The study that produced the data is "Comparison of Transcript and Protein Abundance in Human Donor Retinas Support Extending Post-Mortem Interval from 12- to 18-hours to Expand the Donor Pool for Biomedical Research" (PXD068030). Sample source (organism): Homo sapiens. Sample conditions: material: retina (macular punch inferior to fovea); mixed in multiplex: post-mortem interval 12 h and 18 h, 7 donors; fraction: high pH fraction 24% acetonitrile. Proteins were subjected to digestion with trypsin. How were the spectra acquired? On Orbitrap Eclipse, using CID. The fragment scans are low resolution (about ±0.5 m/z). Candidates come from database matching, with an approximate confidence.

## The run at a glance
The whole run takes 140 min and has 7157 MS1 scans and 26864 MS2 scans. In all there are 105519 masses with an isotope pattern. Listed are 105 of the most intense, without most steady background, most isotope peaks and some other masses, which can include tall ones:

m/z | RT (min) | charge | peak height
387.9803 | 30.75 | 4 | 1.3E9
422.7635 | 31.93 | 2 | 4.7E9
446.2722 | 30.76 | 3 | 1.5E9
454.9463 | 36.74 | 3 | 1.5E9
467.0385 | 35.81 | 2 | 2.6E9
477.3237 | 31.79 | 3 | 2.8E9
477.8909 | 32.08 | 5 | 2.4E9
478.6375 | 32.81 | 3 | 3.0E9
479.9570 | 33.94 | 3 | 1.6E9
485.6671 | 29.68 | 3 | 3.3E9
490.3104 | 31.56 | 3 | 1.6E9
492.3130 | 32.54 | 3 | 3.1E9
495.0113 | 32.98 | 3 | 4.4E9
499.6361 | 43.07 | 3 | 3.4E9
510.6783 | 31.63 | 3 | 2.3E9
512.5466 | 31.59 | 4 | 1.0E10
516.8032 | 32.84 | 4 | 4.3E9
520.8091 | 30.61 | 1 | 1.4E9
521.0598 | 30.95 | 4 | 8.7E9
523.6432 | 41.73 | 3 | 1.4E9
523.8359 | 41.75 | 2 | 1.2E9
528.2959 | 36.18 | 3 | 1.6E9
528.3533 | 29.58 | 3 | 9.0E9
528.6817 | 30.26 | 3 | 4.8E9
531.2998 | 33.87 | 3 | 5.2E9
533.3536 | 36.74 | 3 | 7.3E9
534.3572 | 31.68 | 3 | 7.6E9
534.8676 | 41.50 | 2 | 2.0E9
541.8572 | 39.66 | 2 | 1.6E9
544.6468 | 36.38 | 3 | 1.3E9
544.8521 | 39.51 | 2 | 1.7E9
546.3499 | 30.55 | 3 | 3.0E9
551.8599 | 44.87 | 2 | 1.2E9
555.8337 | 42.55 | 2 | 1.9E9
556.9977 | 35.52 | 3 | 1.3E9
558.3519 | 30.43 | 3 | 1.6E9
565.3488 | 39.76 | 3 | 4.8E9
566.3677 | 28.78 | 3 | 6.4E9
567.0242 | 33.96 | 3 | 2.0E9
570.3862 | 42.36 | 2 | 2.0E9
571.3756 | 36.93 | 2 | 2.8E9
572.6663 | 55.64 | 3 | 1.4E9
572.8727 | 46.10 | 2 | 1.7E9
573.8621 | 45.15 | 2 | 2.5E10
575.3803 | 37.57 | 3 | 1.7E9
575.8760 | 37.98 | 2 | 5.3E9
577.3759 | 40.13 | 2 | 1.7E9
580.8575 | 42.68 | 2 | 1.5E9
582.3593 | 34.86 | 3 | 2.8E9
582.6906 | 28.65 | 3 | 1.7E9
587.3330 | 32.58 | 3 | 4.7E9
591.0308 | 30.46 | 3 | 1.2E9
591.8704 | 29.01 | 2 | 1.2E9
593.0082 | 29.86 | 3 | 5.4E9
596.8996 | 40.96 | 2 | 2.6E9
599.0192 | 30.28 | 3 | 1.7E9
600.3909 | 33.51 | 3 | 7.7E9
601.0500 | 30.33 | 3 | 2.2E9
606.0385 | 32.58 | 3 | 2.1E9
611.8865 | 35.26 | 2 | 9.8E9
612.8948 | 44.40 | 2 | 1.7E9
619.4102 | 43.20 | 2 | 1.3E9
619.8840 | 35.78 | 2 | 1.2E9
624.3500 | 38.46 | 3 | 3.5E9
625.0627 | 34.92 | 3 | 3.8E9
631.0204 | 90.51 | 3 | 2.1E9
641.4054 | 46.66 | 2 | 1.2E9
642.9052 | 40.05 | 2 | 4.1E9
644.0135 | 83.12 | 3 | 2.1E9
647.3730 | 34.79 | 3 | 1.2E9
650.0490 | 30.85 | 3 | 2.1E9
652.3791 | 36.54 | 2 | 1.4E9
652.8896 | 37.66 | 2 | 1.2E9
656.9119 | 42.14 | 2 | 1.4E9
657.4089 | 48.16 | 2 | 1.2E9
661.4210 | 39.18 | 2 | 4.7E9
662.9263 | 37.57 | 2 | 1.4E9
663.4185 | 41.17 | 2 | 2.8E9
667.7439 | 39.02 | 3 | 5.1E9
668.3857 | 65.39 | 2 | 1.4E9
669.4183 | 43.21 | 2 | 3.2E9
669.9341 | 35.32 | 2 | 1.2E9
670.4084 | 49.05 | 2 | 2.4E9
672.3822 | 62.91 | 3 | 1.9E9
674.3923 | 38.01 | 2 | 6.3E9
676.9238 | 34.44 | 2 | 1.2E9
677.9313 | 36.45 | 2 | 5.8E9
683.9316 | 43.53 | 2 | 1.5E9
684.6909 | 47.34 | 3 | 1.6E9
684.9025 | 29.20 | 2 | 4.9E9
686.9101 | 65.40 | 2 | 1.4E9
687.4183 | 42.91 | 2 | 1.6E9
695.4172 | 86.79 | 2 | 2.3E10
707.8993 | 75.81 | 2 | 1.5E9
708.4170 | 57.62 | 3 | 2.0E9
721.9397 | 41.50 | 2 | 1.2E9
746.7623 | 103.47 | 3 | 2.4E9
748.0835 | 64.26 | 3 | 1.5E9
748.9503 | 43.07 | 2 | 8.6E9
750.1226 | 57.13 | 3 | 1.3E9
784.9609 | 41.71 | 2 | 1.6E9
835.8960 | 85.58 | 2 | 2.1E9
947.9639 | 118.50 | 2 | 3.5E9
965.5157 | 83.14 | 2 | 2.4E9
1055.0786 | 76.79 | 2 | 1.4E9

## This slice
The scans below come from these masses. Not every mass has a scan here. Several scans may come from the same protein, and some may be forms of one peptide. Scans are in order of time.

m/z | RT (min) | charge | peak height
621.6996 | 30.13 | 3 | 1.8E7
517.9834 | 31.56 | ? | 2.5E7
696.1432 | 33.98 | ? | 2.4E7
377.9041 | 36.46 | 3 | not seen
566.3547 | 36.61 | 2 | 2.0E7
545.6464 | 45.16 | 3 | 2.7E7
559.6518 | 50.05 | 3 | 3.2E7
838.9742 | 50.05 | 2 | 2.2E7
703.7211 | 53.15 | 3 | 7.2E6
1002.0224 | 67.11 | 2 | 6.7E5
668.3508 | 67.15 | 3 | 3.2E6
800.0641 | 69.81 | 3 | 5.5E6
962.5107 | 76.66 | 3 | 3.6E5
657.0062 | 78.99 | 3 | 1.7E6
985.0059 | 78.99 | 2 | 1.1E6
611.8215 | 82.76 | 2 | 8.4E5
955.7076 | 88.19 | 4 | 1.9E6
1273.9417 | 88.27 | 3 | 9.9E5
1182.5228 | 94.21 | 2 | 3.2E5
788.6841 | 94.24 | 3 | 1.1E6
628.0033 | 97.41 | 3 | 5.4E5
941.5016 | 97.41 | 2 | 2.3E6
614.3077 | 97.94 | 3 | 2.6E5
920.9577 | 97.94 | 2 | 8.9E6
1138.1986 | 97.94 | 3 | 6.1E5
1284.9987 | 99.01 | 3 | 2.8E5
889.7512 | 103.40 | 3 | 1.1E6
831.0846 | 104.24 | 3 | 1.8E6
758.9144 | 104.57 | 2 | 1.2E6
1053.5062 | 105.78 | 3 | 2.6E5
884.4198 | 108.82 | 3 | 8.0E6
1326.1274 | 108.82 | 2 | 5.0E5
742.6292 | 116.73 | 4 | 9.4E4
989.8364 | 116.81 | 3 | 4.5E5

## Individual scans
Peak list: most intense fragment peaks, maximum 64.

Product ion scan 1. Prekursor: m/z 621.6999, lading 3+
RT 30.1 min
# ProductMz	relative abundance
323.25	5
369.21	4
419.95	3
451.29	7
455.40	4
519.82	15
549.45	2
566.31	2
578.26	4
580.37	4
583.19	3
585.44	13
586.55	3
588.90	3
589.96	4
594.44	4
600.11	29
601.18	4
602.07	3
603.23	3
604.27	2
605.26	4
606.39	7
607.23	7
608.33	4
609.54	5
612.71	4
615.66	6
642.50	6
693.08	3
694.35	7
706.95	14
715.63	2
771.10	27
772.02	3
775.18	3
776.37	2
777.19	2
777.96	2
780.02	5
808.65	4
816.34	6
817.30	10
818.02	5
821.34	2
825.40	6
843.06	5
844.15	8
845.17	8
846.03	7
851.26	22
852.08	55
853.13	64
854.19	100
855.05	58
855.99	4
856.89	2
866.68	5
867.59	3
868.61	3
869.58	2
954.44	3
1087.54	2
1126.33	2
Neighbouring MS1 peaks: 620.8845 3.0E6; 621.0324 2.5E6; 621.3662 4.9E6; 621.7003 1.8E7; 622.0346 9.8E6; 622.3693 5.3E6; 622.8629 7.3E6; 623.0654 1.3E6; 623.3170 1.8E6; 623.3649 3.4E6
Fragment matches: 519.82 = b4++, 706.95 = b7++, 585.44 = b5++, 694.35 = y3, 451.29 = y1, 642.50 = b6++, 825.40 = y4, 580.37 = y2, 954.44 = y5
Putative peptide: (tmtpro)-K(tmtpro)TAEMNEK(tmtpro) [90%]
From: SWI/SNF-related matrix-associated actin-dependent regulator of chromatin subfamily A member 5 (SMARCA5, O60264)

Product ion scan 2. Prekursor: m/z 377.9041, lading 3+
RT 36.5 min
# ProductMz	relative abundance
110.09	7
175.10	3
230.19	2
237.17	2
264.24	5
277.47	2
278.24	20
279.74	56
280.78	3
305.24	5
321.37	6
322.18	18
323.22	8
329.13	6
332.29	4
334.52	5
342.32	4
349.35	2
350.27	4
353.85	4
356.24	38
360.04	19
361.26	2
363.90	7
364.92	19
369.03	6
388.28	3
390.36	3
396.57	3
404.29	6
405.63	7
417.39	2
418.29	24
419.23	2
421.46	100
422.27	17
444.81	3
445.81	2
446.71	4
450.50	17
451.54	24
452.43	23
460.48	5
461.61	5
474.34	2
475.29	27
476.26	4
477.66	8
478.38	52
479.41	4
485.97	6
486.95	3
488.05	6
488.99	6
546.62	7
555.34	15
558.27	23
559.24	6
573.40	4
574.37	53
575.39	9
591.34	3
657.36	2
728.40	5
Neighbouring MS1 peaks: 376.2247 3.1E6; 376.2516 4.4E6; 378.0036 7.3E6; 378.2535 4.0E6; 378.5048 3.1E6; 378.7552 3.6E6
Fragment matches: 421.46 = y3, 279.74 = y4++, 574.37 = b3, 356.24 = b4++, 475.29 = b2, 558.27 = y4, 364.92 = y6++, 322.18 = y2, 422.27 = y3 13C, 575.39 = b3 13C, 110.09 = H immonium, 404.29 = b1, 559.24 = y4 13C, 329.13 = y5++, 728.40 = y6, 476.26 = b2 13C, 175.10 = y1, 657.36 = y5
Putative peptide: (tmtpro)-VAVHVFR [99%]
From: Transthyretin (TTR, P02766)

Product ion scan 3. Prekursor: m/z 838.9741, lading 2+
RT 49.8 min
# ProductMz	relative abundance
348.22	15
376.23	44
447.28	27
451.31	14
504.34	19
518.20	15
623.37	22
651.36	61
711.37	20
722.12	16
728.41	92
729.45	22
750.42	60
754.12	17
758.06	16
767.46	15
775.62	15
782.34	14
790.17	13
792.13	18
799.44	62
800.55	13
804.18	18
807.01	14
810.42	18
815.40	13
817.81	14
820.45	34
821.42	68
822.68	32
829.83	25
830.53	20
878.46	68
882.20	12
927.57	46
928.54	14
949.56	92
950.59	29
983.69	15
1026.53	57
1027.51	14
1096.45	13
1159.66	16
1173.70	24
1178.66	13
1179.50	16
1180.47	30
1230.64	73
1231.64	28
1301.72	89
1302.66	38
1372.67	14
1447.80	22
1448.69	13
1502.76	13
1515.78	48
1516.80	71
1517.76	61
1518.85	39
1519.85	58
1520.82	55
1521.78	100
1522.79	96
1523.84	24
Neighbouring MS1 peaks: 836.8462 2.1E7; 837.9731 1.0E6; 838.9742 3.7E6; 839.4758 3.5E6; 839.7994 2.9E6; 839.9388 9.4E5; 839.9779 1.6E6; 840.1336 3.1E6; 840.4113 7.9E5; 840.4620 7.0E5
Fragment matches: 728.41 = y6, 949.56 = b7, 1301.72 = y12, 1230.64 = y11, 878.46 = b6, 799.44 = y7, 651.36 = b4, 750.42 = b5, 1026.53 = y9, 927.57 = y8, 376.23 = b1, 1302.66 = y12 13C, 950.59 = b7 13C, 1231.64 = y11 13C, 447.28 = b2, 829.83 = parent-H2O++, 1173.70 = y10, 729.45 = y6 13C, 623.37 = a4, 711.37 = y6-NH3, 504.34 = b3, 1159.66 = b9, 348.22 = a1, 518.20 = y4, 1027.51 = y9 13C, 928.54 = y8 13C, 800.55 = y7 13C, 1502.76 = b12
Putative peptide: (tmtpro)-AAGFVQAPLSQQR [99%]
From: Basigin (BSG, P35613)

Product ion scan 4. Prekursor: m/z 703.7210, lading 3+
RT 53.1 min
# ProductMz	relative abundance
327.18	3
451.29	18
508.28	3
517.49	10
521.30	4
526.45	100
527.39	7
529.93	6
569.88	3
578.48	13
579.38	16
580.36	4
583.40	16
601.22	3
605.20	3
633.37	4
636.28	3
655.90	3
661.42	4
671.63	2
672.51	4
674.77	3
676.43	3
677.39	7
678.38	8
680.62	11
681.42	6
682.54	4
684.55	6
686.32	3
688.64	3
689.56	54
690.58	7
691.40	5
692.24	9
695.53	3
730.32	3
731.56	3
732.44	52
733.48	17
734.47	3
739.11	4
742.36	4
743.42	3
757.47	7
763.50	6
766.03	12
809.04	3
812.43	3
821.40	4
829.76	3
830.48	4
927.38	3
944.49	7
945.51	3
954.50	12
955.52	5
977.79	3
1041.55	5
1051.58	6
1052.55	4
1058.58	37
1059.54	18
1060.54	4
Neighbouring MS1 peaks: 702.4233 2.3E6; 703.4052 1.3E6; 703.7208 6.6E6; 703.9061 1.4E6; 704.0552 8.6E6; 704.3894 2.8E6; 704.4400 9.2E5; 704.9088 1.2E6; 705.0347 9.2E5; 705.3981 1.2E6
Fragment matches: 526.45 = y6++, 689.56 = y9++, 732.44 = b4, 1058.58 = b7, 1059.54 = b7 13C, 451.29 = y1, 733.48 = b4 13C, 583.40 = y7++, 579.38 = y2, 578.48 = b8++, 954.50 = y5, 766.03 = b11++, 680.62 = y9-H2O++, 517.49 = y6-H2O++, 944.49 = b6, 1051.58 = y6, 955.52 = y5 13C, 633.37 = b3, 742.36 = y3, 580.36 = y2 13C, 1052.55 = y6 13C, 812.43 = b5-NH3, 945.51 = b6 13C
Putative peptide: (tmtpro)-LSQVPDNPPDYQK(tmtpro) [99%]
From: Lanosterol synthase (LSS, P48449)

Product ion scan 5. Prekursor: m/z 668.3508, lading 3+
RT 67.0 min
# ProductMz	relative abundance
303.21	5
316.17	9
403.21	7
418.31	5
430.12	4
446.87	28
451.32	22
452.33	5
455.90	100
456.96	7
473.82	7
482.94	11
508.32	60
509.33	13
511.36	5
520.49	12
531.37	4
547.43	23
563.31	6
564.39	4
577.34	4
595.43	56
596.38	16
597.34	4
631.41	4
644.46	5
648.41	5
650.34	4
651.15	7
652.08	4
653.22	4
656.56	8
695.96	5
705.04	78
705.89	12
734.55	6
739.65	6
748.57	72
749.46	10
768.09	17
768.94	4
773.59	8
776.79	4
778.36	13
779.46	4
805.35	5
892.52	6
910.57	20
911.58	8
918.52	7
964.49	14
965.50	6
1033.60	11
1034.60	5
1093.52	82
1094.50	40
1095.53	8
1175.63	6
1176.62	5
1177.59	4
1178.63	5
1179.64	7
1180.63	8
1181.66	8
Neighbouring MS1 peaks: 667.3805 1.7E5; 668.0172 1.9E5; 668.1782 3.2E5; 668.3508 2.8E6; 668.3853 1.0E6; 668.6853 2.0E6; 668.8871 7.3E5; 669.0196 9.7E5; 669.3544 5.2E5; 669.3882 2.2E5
Fragment matches: 455.90 = y6++, 1093.52 = b7, 705.04 = b10++, 748.57 = b11++, 508.32 = y2, 595.43 = y3, 1094.50 = b7 13C, 446.87 = y6-H2O++, 547.43 = b7++, 451.32 = y1, 910.57 = y6, 768.09 = b12-H2O++, 596.38 = y3 13C, 964.49 = b6, 778.36 = b5, 509.33 = y2 13C, 520.49 = y7++, 482.94 = b6++, 911.58 = y6 13C, 892.52 = y6-H2O, 965.50 = b6 13C, 648.41 = y4-H2O, 452.33 = y1 13C, 779.46 = b5 13C, 577.34 = y3-H2O
Putative peptide: (tmtpro)-AADDTWEPFASGK(tmtpro) [99%]
From: Transthyretin (TTR, P02766)

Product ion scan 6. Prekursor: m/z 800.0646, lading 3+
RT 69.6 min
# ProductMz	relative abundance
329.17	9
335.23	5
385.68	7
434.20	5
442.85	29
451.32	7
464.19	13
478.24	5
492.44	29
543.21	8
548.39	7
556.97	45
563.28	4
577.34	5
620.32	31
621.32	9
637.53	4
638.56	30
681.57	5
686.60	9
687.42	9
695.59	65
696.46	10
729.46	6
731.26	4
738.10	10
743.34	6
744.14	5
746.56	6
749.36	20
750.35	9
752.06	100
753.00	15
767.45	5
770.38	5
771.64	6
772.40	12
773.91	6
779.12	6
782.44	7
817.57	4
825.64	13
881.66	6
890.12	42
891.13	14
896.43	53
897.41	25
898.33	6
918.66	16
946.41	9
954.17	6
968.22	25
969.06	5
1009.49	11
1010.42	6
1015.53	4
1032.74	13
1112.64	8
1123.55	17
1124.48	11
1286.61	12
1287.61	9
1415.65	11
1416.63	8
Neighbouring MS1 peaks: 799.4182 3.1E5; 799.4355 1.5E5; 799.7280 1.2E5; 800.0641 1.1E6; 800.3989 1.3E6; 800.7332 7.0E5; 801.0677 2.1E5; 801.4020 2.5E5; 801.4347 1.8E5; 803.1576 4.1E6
Fragment matches: 752.06 = b10++, 695.59 = b9++, 896.43 = y7, 556.97 = b7++, 890.12 = b12++, 620.32 = y5, 638.56 = b8++, 492.44 = b6++, 442.85 = b5++, 897.41 = y7 13C, 968.22 = b14++, 749.36 = y6, 1123.55 = y9, 918.66 = b13++, 825.64 = b11++, 464.19 = y3, 1032.74 = b15++, 1286.61 = y10, 1415.65 = y11, 1009.49 = y8, 1124.48 = y9 13C, 750.35 = y6 13C, 329.17 = b3++, 1287.61 = y10 13C, 686.60 = b9-H2O++, 621.32 = y5 13C, 543.21 = b2, 1112.64 = b7, 1416.63 = y11 13C, 385.68 = b4++, 1010.42 = y8 13C, 335.23 = y2, 770.38 = b4, 563.28 = y4, 731.26 = y6-H2O
Putative peptide: (tmtpro)-THNLNVEYNIFEGVEC(cam)R [99%]
From: Dihydropyrimidinase-related protein 4 (DPYSL4, O14531)

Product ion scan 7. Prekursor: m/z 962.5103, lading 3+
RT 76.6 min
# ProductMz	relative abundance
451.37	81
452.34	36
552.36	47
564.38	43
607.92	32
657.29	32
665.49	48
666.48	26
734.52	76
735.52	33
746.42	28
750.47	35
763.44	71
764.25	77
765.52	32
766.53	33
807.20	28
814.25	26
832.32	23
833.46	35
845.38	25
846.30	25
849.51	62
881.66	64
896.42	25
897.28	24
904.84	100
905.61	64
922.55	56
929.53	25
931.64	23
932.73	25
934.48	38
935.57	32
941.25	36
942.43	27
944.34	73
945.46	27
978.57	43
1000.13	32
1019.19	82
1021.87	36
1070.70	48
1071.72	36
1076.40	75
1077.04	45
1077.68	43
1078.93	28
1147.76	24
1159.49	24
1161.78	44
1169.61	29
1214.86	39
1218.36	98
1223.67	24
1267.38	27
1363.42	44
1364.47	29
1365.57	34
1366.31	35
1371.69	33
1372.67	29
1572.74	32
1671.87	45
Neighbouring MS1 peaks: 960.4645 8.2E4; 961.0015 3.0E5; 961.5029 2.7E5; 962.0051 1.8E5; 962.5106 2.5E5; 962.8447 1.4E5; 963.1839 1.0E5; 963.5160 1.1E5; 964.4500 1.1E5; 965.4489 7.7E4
Fragment matches: 1218.36 = b19++, 1019.19 = b15++, 451.37 = y1, 734.52 = y4, 849.51 = y5, 1070.70 = y16++, 1671.87 = b12, 1161.78 = b18++, 564.38 = y2, 978.57 = y6, 1077.68 = y7, 1214.86 = y8, 750.47 = y11++, 735.52 = y4 13C, 607.92 = y8++, 1572.74 = b11, 746.42 = b4, 1223.67 = b8, 832.32 = y12++
Putative peptide: (tmtpro)-IVNDDQSFYADVHVEDGLIK(tmtpro) [99%]
From: Dihydropyrimidinase-related protein 4 (DPYSL4, O14531)

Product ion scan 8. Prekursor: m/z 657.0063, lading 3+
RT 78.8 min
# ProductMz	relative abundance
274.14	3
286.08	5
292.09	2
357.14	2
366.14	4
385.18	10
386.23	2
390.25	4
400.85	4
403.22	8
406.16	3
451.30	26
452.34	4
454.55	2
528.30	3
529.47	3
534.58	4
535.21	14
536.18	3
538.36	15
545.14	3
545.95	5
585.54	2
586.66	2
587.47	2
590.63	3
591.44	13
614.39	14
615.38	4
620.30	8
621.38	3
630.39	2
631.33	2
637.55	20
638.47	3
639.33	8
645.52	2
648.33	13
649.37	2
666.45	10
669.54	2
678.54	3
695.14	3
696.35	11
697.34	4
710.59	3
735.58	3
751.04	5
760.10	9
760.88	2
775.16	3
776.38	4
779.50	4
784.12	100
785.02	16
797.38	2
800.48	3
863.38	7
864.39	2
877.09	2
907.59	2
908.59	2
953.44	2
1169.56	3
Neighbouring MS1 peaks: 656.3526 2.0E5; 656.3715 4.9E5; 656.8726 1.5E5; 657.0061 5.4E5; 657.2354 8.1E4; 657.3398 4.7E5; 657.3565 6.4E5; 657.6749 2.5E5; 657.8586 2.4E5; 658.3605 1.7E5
Fragment matches: 784.12 = y10++, 451.30 = y1, 637.55 = y7++, 614.39 = y2, 696.35 = b7, 385.18 = b4-H2O, 760.10 = b13++, 403.22 = b4, 286.08 = b3-H2O, 452.34 = y1 13C, 615.38 = y2 13C, 697.34 = b7 13C, 735.58 = y9++, 1169.56 = b11, 800.48 = y3, 386.23 = b4-H2O 13C, 877.09 = y12++, 797.38 = b8
Putative peptide: SESVPPVTDWAWYK(tmtpro) [99%]
From: Basigin (BSG, P35613)

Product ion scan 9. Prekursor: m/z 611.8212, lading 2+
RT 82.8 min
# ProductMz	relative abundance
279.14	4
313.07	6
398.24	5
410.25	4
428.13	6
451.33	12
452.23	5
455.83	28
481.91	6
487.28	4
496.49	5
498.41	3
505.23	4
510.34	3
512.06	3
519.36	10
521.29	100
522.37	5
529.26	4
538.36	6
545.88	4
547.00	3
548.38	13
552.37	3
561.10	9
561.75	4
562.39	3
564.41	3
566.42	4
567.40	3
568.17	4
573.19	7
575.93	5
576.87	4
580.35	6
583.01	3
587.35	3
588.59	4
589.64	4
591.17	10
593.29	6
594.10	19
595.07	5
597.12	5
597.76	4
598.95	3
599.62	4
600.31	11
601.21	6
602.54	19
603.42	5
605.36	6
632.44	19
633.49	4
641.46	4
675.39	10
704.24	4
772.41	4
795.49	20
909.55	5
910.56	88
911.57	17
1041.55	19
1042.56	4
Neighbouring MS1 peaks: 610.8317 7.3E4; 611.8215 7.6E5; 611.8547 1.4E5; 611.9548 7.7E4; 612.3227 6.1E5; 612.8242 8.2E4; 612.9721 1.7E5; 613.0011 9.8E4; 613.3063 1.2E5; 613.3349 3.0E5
Fragment matches: 910.56 = b5, 795.49 = b4, 1041.55 = b6, 632.44 = b3, 911.57 = b5 13C, 519.36 = b2, 591.17 = y4, 573.19 = y4-H2O, 313.07 = y2, 428.13 = y3, 704.24 = y5, 633.49 = b3 13C, 1042.56 = b6 13C
Putative peptide: (tmtpro)-TILYDMY [98%]
From: Protein O-GlcNAcase (OGA, O60502)

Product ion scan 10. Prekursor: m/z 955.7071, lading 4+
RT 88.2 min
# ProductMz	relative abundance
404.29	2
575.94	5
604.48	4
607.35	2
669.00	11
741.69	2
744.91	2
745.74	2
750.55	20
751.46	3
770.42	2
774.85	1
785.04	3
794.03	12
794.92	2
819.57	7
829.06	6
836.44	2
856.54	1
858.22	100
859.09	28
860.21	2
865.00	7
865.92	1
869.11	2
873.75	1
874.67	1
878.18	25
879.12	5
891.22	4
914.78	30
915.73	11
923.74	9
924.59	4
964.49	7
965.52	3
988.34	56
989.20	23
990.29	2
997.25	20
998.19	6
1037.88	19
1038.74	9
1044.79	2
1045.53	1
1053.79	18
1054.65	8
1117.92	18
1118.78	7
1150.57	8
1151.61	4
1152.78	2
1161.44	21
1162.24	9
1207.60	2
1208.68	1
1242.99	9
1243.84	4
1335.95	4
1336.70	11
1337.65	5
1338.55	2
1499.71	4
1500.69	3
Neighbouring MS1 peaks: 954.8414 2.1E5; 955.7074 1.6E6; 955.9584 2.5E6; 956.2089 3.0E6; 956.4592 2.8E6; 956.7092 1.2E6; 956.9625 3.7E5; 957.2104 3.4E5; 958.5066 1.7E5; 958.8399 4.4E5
Fragment matches: 858.22 = y16++, 988.34 = y18++, 914.78 = y17++, 1161.44 = y21++, 997.25 = b14++, 750.55 = b10++, 1037.88 = y19++, 1053.79 = b15++, 1117.92 = y20++, 794.03 = b11++, 1336.70 = b9, 669.00 = b9++, 1242.99 = y22++, 923.74 = b13++, 1150.57 = b7, 964.49 = b6, 829.06 = y22+++, 1337.65 = b9 13C, 1151.61 = b7 13C, 1499.71 = b10, 1335.95 = y24++, 965.52 = b6 13C, 1500.69 = b10 13C, 745.74 = y20+++
Putative peptide: (tmtpro)-VDSDDQWGEYSC(cam)VFLPEPMGTANIQLHGPPR [90%]
From: Basigin (BSG, P35613)

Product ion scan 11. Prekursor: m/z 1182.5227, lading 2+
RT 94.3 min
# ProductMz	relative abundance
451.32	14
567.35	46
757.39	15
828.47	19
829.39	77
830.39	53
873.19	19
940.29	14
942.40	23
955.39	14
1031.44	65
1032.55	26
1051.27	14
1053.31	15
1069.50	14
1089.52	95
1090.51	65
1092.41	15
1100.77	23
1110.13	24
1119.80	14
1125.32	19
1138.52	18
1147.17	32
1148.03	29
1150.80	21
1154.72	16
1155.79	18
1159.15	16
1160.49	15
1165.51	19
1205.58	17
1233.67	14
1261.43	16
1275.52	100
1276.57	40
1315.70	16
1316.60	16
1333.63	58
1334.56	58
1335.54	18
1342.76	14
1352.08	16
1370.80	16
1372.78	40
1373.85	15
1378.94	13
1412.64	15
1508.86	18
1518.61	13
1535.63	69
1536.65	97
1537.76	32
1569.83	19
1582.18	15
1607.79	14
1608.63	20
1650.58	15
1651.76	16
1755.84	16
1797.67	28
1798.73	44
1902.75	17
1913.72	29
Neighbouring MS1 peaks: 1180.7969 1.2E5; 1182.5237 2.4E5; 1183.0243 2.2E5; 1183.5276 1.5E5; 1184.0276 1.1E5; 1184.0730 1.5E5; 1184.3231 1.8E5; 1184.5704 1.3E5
Fragment matches: 1275.52 = b8, 1536.65 = b10, 1089.52 = y9, 829.39 = b4, 1535.63 = y13, 1031.44 = b6, 1090.51 = y9 13C, 1334.56 = y11 13C, 1333.63 = y11, 830.39 = b4 13C, 567.35 = b2, 1276.57 = b8 13C, 1537.76 = b10 13C, 1797.67 = y15, 1032.55 = b6 13C, 942.40 = y8, 828.47 = y7, 1651.76 = y14 13C, 1160.49 = b7, 757.39 = y6, 1650.58 = y14, 1607.79 = b11, 1518.61 = b10-H2O or y13-NH3
Putative peptide: (tmtpro)-FDFDSDEDFNAFFNSSR [99%]
From: Exportin-5 (XPO5, Q9HAV4)

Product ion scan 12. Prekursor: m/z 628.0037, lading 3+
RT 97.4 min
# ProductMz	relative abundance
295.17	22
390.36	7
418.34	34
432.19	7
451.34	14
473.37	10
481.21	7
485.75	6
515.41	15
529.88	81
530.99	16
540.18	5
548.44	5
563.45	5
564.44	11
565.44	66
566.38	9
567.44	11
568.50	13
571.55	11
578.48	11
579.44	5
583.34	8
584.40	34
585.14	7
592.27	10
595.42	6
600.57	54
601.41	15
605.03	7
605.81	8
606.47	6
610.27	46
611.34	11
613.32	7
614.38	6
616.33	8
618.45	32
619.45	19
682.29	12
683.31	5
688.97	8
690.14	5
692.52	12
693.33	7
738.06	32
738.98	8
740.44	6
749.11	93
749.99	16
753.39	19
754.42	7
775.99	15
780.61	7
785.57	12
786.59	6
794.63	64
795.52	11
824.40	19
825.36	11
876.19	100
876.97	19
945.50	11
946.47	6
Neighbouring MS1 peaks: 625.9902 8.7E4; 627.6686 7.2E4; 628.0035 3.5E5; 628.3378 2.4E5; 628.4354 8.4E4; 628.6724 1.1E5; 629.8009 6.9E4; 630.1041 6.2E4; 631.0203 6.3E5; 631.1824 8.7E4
Fragment matches: 876.19 = b13++, 529.88 = b7++, 565.44 = b8++, 794.63 = b12++, 418.34 = b1, 618.45 = b3, 738.06 = b11++, 295.17 = y2, 824.40 = y7, 753.39 = y6, 682.29 = y5, 785.57 = b12-H2O++, 945.50 = b6, 825.36 = y7 13C, 754.42 = y6 13C, 946.47 = b6 13C, 683.31 = y5 13C
Putative peptide: (tmtpro)-LTVPDDIAANC(cam)IYL [90%]
From: N(G),N(G)-dimethylarginine dimethylaminohydrolase 1 (DDAH1, O94760)

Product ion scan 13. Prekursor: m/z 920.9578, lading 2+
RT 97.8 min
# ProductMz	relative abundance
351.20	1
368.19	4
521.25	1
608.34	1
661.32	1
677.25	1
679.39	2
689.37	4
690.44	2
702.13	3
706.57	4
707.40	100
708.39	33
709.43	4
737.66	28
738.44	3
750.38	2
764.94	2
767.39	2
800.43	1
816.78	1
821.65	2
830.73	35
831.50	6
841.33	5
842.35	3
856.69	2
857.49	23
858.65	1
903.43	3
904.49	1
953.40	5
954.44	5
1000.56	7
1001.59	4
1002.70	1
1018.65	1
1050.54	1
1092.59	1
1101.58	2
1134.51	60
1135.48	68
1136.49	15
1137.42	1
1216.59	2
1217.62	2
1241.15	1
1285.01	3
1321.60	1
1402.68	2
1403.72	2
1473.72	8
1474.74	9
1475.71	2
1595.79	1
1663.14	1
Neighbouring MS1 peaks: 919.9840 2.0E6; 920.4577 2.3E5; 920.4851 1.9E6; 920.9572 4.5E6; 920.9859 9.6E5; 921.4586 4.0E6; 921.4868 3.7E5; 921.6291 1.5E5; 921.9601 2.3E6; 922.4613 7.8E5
Fragment matches: 707.40 = b4, 1134.51 = y9, 708.39 = b4 13C, 1473.72 = b11, 1000.56 = b7, 841.33 = y6, 1001.59 = b7 13C, 689.37 = b4-H2O, 368.19 = y2, 842.35 = y6 13C, 1402.68 = b10, 1403.72 = b10 13C, 1216.59 = b9, 1101.58 = b8, 1217.62 = b9 13C, 690.44 = b4-H2O 13C, 521.25 = b2
Putative peptide: (tmtpro)-SESVPPVTDWAWY [99%]
From: Basigin (BSG, P35613)

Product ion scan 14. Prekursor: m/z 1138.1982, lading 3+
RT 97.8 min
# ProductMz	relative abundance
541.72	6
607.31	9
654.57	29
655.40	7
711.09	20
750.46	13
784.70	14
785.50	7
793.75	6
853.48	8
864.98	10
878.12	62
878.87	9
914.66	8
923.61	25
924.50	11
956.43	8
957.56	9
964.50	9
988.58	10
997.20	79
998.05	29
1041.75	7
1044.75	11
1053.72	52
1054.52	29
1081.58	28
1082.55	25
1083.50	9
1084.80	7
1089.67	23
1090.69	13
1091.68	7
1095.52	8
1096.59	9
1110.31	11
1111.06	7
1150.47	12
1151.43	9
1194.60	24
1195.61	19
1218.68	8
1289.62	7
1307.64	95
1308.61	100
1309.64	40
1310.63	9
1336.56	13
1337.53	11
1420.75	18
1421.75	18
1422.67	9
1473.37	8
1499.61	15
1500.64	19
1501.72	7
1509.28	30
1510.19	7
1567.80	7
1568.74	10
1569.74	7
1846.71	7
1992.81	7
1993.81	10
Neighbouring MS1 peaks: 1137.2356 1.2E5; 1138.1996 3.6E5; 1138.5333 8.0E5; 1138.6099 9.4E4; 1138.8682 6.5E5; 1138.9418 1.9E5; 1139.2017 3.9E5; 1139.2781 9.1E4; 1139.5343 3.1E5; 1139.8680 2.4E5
Compared with scan 10, the neutral mass is about 407.23 Da lighter. Shared peaks include scan 10's b7, b9, b10, b10++, b11++, b13++, b14++ and b15++. Shifted by that mass, divided by the ion's charge: that scan's y16++ to 654.57 (y12++ here), y17++ to 711.09 (y13++ here), y18++ to 784.70 (y14++ here), y21++ to 957.56 (y17++ here).
Fragment matches: 1308.61 = a9 or b20++, 1307.64 = y12, 997.20 = b14++, 1053.72 = b15++, 654.57 = y12++, 1081.58 = y10, 923.61 = b13++, 711.09 = y13++, 1420.75 = y13, 1421.75 = y13 13C, 1499.61 = b10, 784.70 = y14++, 1336.56 = b9, 750.46 = b10++, 1150.47 = b7, 1044.75 = b15-H2O++, 1337.53 = b9 13C, 1993.81 = b14 13C, 1568.74 = b11-H2O, 1151.43 = b7 13C, 964.50 = b6, 957.56 = y17++, 607.31 = y5-NH3, 853.48 = y8, 1992.81 = b14, 1567.80 = y14, 793.75 = b11++
Putative peptide: (tmtpro)-VDSDDQWGEYSC(cam)VFLPEPMGTANIQLH [90%]
From: Basigin (BSG, P35613)

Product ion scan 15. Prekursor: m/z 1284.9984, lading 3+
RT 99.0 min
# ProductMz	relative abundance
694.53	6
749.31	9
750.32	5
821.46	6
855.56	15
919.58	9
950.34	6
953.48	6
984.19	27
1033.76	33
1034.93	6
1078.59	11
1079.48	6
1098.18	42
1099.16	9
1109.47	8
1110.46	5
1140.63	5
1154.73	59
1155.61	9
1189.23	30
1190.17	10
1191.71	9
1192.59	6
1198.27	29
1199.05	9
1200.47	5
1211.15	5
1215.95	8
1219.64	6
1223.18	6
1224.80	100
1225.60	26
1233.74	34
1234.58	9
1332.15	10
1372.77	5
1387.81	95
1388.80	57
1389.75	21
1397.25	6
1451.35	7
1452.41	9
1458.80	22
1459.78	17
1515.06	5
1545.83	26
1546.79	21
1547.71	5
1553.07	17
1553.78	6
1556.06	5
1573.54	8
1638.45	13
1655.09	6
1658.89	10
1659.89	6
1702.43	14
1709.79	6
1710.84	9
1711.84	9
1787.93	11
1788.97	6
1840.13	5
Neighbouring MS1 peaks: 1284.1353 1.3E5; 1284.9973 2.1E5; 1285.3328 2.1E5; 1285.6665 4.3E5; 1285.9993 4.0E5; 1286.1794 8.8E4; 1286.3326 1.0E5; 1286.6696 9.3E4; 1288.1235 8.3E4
Fragment matches: 1387.81 = y12, 1154.73 = b22++, 1388.80 = y12 13C, 1098.18 = b21++, 1233.74 = b24++, 1033.76 = b20++, 1189.23 = b23-H2O++ or b34+++, 1198.27 = b23++, 984.19 = b19++, 1545.83 = y14, 1458.80 = y13, 1546.79 = y14 13C, 1459.78 = y13 13C, 1553.07 = y29++, 855.56 = b16++, 1078.59 = y9, 1787.93 = y16, 1658.89 = y15, 1332.15 = b26++, 1452.41 = b28++, 1191.71 = y10, 749.31 = b7, 919.58 = b18++, 1573.54 = b30++, 1109.47 = b10, 1659.89 = y15 13C, 1655.09 = b31++, 1079.48 = y9 13C, 694.53 = y12++, 1788.97 = y16 13C, 953.48 = b9, 1709.79 = b16, 821.46 = y7, 1192.59 = y10 13C, 1110.46 = b10 13C, 1372.77 = y26++, 1840.13 = b35++, 750.32 = b7 13C
Putative peptide: (ac)-AEAHQAVGFRPSLTSDGAEVELSAPVLQEIYLSGLR [99%]
From: Palmitoyl thioesterase CPT1C (CPT1C, Q8TCG5)

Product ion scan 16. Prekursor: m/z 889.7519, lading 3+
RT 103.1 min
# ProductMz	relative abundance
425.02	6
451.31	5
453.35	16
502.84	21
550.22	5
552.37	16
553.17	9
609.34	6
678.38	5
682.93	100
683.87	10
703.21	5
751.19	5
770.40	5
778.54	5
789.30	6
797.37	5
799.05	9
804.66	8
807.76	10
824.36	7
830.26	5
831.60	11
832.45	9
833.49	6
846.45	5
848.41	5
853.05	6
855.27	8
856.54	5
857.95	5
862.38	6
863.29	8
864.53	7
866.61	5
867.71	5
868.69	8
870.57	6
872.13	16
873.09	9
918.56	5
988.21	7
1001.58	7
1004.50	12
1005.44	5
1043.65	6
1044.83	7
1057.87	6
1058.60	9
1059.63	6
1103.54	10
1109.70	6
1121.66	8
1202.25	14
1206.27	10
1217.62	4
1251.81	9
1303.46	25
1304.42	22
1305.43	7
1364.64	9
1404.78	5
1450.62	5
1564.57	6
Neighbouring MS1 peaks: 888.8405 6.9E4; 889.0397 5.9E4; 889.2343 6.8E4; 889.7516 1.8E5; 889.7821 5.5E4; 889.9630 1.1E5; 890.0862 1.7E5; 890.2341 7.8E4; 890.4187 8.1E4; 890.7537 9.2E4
Fragment matches: 682.93 = b10++, 1303.46 = y10, 1304.42 = y10 13C, 502.84 = b7++, 552.37 = b8++, 453.35 = b6++, 1202.25 = b18++, 1004.50 = b7, 1206.27 = y9, 1103.54 = b8, 1251.81 = b19++, 1364.64 = b10, 553.17 = y4, 1001.58 = b15++, 1564.57 = y12, 425.02 = y3, 870.57 = b13++, 1057.87 = b16++, 848.41 = b5, 1005.44 = b7 13C, 1450.62 = y11, 703.21 = b4-NH3, 1217.62 = b9
Putative peptide: (tmtpro)-DTAQQGVVNFPYDDFIQC(cam)VM(ox) [90%]
From: Sorcin (SRI, P30626)

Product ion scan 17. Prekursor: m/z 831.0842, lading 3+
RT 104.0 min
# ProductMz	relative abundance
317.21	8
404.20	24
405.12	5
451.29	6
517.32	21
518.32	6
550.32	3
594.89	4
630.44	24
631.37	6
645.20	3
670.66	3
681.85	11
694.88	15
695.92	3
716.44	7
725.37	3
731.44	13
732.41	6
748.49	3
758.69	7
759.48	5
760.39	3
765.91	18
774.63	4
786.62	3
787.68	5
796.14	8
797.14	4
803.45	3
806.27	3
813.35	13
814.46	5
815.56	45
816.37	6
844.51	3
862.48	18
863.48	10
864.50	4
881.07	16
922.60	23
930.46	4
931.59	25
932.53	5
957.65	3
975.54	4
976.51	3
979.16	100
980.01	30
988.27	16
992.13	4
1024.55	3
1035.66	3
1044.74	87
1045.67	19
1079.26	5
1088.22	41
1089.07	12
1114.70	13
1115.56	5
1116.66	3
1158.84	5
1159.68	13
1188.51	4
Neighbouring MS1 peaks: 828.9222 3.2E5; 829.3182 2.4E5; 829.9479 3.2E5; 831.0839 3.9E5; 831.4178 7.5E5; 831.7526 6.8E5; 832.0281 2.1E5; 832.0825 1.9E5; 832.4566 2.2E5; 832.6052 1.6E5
Fragment matches: 979.16 = b14-H2O++, 1044.74 = b15++, 815.56 = b11++, 1088.22 = b16++, 931.59 = b13++, 404.20 = y4, 630.44 = y6, 922.60 = b13-H2O++, 517.32 = y5, 862.48 = y8, 988.27 = b14++, 881.07 = b12++, 694.88 = b9++, 731.44 = y7, 813.35 = b4-H2O, 1114.70 = b17-H2O++, 863.48 = y8 13C, 317.21 = y3, 716.44 = a3, 732.41 = y7 13C, 518.32 = y5 13C, 631.37 = y6 13C, 814.46 = b4-H2O 13C, 405.12 = y4 13C, 930.46 = b5, 975.54 = y9, 1188.51 = b7, 976.51 = y9 13C, 844.51 = y8-H2O
Putative peptide: (tmtpro)-EM(ox)YSVEEAEQLMTLISAAR [90%]
From: Protein O-GlcNAcase (OGA, O60502)

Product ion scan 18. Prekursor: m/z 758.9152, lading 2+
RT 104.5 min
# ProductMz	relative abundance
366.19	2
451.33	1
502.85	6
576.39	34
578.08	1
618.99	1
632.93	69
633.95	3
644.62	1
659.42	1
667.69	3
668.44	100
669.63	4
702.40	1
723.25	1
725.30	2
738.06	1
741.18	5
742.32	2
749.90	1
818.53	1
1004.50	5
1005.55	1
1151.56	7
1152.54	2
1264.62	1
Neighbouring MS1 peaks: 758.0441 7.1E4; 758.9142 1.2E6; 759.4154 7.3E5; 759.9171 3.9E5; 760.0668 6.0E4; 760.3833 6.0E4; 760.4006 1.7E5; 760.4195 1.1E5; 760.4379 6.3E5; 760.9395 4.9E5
Fragment matches: 576.39 = a3, 1151.56 = b8, 1004.50 = b7, 1152.54 = b8 13C, 366.19 = y3, 1005.55 = b7 13C, 1264.62 = b9
Putative peptide: (tmtpro)-VLSDVDAFIAY [90%]
From: Exportin-5 (XPO5, Q9HAV4)

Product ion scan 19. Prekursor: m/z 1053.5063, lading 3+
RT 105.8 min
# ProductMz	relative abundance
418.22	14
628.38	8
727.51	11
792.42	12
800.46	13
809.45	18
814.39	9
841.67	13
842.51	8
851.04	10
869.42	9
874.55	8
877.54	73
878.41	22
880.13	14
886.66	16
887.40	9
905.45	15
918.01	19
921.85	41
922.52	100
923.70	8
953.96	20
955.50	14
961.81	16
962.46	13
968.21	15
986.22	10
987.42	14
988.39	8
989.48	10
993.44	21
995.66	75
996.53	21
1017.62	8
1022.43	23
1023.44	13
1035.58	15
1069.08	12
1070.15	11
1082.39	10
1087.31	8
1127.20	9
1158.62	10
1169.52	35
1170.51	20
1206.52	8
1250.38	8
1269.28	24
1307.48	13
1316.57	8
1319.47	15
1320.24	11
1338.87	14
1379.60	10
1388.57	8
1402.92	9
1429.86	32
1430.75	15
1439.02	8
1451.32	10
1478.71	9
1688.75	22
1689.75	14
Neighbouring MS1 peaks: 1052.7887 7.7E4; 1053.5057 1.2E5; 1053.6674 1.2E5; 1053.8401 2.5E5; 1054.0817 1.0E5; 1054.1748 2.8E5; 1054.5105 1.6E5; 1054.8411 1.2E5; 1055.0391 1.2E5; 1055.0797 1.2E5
Fragment matches: 922.52 = b6, 995.66 = b16++, 877.54 = b14-H2O++, 921.85 = b15++, 1169.52 = y10, 1429.86 = b24-H2O++, 1022.43 = y9, 1170.51 = y10 13C, 886.66 = b14++, 905.45 = b6-NH3, 1338.87 = b22++, 1023.44 = y9 13C, 1069.08 = b17++, 1082.39 = b7, 851.04 = b13++, 1316.57 = y11, 923.70 = b6 13C, 1439.02 = b24++
Putative peptide: (tmtpro)-ATIANM(ox)C(cam)PEYGATAAFFPVDEVSITY [60%] / something else [40%]
From: Cytoplasmic aconitate hydratase (ACO1, P21399), if the peptide is right

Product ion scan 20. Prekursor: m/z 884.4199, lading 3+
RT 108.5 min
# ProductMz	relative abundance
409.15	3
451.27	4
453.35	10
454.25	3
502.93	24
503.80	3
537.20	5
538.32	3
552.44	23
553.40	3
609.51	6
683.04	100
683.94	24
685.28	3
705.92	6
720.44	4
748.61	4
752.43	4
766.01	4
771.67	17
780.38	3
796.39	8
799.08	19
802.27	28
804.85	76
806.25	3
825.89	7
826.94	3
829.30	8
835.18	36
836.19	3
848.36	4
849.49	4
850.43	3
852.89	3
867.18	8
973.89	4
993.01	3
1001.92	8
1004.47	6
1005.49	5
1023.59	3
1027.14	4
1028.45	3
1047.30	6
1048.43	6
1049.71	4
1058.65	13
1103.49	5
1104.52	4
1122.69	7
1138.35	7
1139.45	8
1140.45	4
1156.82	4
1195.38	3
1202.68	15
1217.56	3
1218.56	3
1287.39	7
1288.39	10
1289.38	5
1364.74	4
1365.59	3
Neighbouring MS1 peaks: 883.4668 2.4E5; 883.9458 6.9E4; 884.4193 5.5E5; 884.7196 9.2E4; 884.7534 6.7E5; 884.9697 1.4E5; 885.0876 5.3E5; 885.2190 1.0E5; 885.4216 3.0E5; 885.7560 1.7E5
Compared with scan 16, the neutral mass is about 16.00 Da lighter. Shared peaks include scan 16's b7, b7++, b8, b8++, b9, b10, b10++ and b15++. Moved by the same mass: scan 16's y3 to 409.15, y4 to 537.20, y10 to 1287.39.
Fragment matches: 683.04 = b10++, 502.93 = b7++, 552.44 = b8++, 453.35 = b6++, 1001.92 = b15++, 1287.39 = y10, 1004.47 = b7, 1103.49 = b8, 537.20 = y4, 1005.49 = b7 13C, 720.44 = b4, 1104.52 = b8 13C, 848.36 = b5, 1364.74 = b10, 1365.59 = b10 13C, 1217.56 = b9, 409.15 = y3, 780.38 = y6-NH3
Putative peptide: (tmtpro)-DTAQQGVVNFPYDDFIQC(cam)VM [90%]
From: Sorcin (SRI, P30626)

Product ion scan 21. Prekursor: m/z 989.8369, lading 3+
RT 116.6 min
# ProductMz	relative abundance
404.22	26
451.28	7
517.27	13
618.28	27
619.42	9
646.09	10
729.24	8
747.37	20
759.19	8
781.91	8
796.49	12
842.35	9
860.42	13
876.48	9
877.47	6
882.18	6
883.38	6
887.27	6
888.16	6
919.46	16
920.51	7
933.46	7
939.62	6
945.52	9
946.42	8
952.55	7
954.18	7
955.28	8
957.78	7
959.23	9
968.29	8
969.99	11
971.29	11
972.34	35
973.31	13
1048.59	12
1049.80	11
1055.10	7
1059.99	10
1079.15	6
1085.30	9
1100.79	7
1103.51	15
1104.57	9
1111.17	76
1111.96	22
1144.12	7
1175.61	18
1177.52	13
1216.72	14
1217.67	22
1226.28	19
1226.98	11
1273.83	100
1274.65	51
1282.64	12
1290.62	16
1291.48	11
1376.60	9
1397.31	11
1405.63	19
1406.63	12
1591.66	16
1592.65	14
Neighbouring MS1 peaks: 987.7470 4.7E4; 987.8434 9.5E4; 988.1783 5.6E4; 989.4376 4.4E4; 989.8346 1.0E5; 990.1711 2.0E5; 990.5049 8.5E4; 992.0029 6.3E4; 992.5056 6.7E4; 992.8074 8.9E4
Fragment matches: 1273.83 = b19-H2O++, 1111.17 = b16++, 618.28 = y5, 404.22 = y3, 747.37 = y6, 1405.63 = b10, 1226.28 = b18++, 1175.61 = b17++, 1290.62 = b9, 1591.66 = b11, 919.46 = b6, 1103.51 = y9, 1592.65 = b11 13C, 1216.72 = y10, 860.42 = y7, 517.27 = y4, 1177.52 = b8, 796.49 = b11++, 1406.63 = b10 13C, 1282.64 = b19++, 1048.59 = b7, 1397.31 = b21++, 1291.48 = b9 13C, 842.35 = y7-H2O, 1376.60 = y11, 876.48 = b12++, 619.42 = y5 13C, 1104.57 = y9 13C, 781.91 = y12++, 729.24 = y6-H2O, 920.51 = b6 13C
Putative peptide: (tmtpro)-LASETLEELDWC(cam)LDQLETLQTR [99%]
From: 3',5'-cyclic-AMP phosphodiesterase 4D (PDE4D, Q08499)

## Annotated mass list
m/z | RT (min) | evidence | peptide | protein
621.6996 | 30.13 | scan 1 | (tmtpro)-K(tmtpro)TAEMNEK(tmtpro) | SMARCA5
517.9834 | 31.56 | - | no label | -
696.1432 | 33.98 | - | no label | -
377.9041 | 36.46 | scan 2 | (tmtpro)-VAVHVFR | TTR
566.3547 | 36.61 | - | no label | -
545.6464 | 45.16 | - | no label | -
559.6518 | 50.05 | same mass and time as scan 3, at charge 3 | (tmtpro)-AAGFVQAPLSQQR | BSG
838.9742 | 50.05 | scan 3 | (tmtpro)-AAGFVQAPLSQQR | BSG
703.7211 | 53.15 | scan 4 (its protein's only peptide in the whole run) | (tmtpro)-LSQVPDNPPDYQK(tmtpro) | LSS (rests on one peptide)
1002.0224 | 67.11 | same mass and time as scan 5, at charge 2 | (tmtpro)-AADDTWEPFASGK(tmtpro) | TTR
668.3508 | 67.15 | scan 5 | (tmtpro)-AADDTWEPFASGK(tmtpro) | TTR
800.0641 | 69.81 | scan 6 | (tmtpro)-THNLNVEYNIFEGVEC(cam)R | DPYSL4
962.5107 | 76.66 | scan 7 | (tmtpro)-IVNDDQSFYADVHVEDGLIK(tmtpro) | DPYSL4
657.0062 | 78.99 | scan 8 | SESVPPVTDWAWYK(tmtpro) | BSG
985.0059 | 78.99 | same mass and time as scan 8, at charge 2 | SESVPPVTDWAWYK(tmtpro) | BSG
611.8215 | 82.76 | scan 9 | (tmtpro)-TILYDMY | OGA
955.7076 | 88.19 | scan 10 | (tmtpro)-VDSDDQWGEYSC(cam)VFLPEPMGTANIQLHGPPR | BSG
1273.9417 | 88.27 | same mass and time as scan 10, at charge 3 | (tmtpro)-VDSDDQWGEYSC(cam)VFLPEPMGTANIQLHGPPR | BSG
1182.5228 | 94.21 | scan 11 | (tmtpro)-FDFDSDEDFNAFFNSSR | XPO5
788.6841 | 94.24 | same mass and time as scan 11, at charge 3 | (tmtpro)-FDFDSDEDFNAFFNSSR | XPO5
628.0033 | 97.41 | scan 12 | (tmtpro)-LTVPDDIAANC(cam)IYL | DDAH1
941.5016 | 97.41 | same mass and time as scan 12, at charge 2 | (tmtpro)-LTVPDDIAANC(cam)IYL | DDAH1
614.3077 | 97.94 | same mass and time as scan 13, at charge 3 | (tmtpro)-SESVPPVTDWAWY | BSG
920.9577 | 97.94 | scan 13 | (tmtpro)-SESVPPVTDWAWY | BSG
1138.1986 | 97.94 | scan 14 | (tmtpro)-VDSDDQWGEYSC(cam)VFLPEPMGTANIQLH | BSG
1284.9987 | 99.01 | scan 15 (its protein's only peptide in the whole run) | (ac)-AEAHQAVGFRPSLTSDGAEVELSAPVLQEIYLSGLR | CPT1C (rests on one peptide)
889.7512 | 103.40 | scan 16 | (tmtpro)-DTAQQGVVNFPYDDFIQC(cam)VM(ox) | SRI
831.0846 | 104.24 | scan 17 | (tmtpro)-EM(ox)YSVEEAEQLMTLISAAR | OGA
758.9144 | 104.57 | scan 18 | (tmtpro)-VLSDVDAFIAY | XPO5
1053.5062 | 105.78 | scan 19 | (tmtpro)-ATIANM(ox)C(cam)PEYGATAAFFPVDEVSITY (uncertain) | ACO1, if the peptide is right
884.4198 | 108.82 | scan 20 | (tmtpro)-DTAQQGVVNFPYDDFIQC(cam)VM | SRI
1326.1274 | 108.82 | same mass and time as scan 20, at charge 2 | (tmtpro)-DTAQQGVVNFPYDDFIQC(cam)VM | SRI
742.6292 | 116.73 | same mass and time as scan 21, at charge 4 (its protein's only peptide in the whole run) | (tmtpro)-LASETLEELDWC(cam)LDQLETLQTR | PDE4D (rests on one peptide)
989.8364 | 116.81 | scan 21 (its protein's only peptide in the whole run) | (tmtpro)-LASETLEELDWC(cam)LDQLETLQTR | PDE4D (rests on one peptide)

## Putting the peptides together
- Scans 2 and 5: 2 peptides of Transthyretin (TTR, P02766). These scans cover residues 48-54 and 56-68 of its 147 residues.
- Scans 3, 8, 10, 13 and 14: 5 peptides of Basigin (BSG, P35613). These scans cover residues 22-34, 192-222 and 244-257 of its 385 residues.
- Scans 6 and 7: 2 peptides of Dihydropyrimidinase-related protein 4 (DPYSL4, O14531). These scans cover residues 24-43 and 424-440 of its 572 residues.
- Scans 9 and 17: 2 peptides of Protein O-GlcNAcase (OGA, O60502). These scans cover residues 109-127 and 635-641 of its 916 residues.
- Scans 11 and 18: 2 peptides of Exportin-5 (XPO5, Q9HAV4). These scans cover residues 424-440 and 688-698 of its 1204 residues.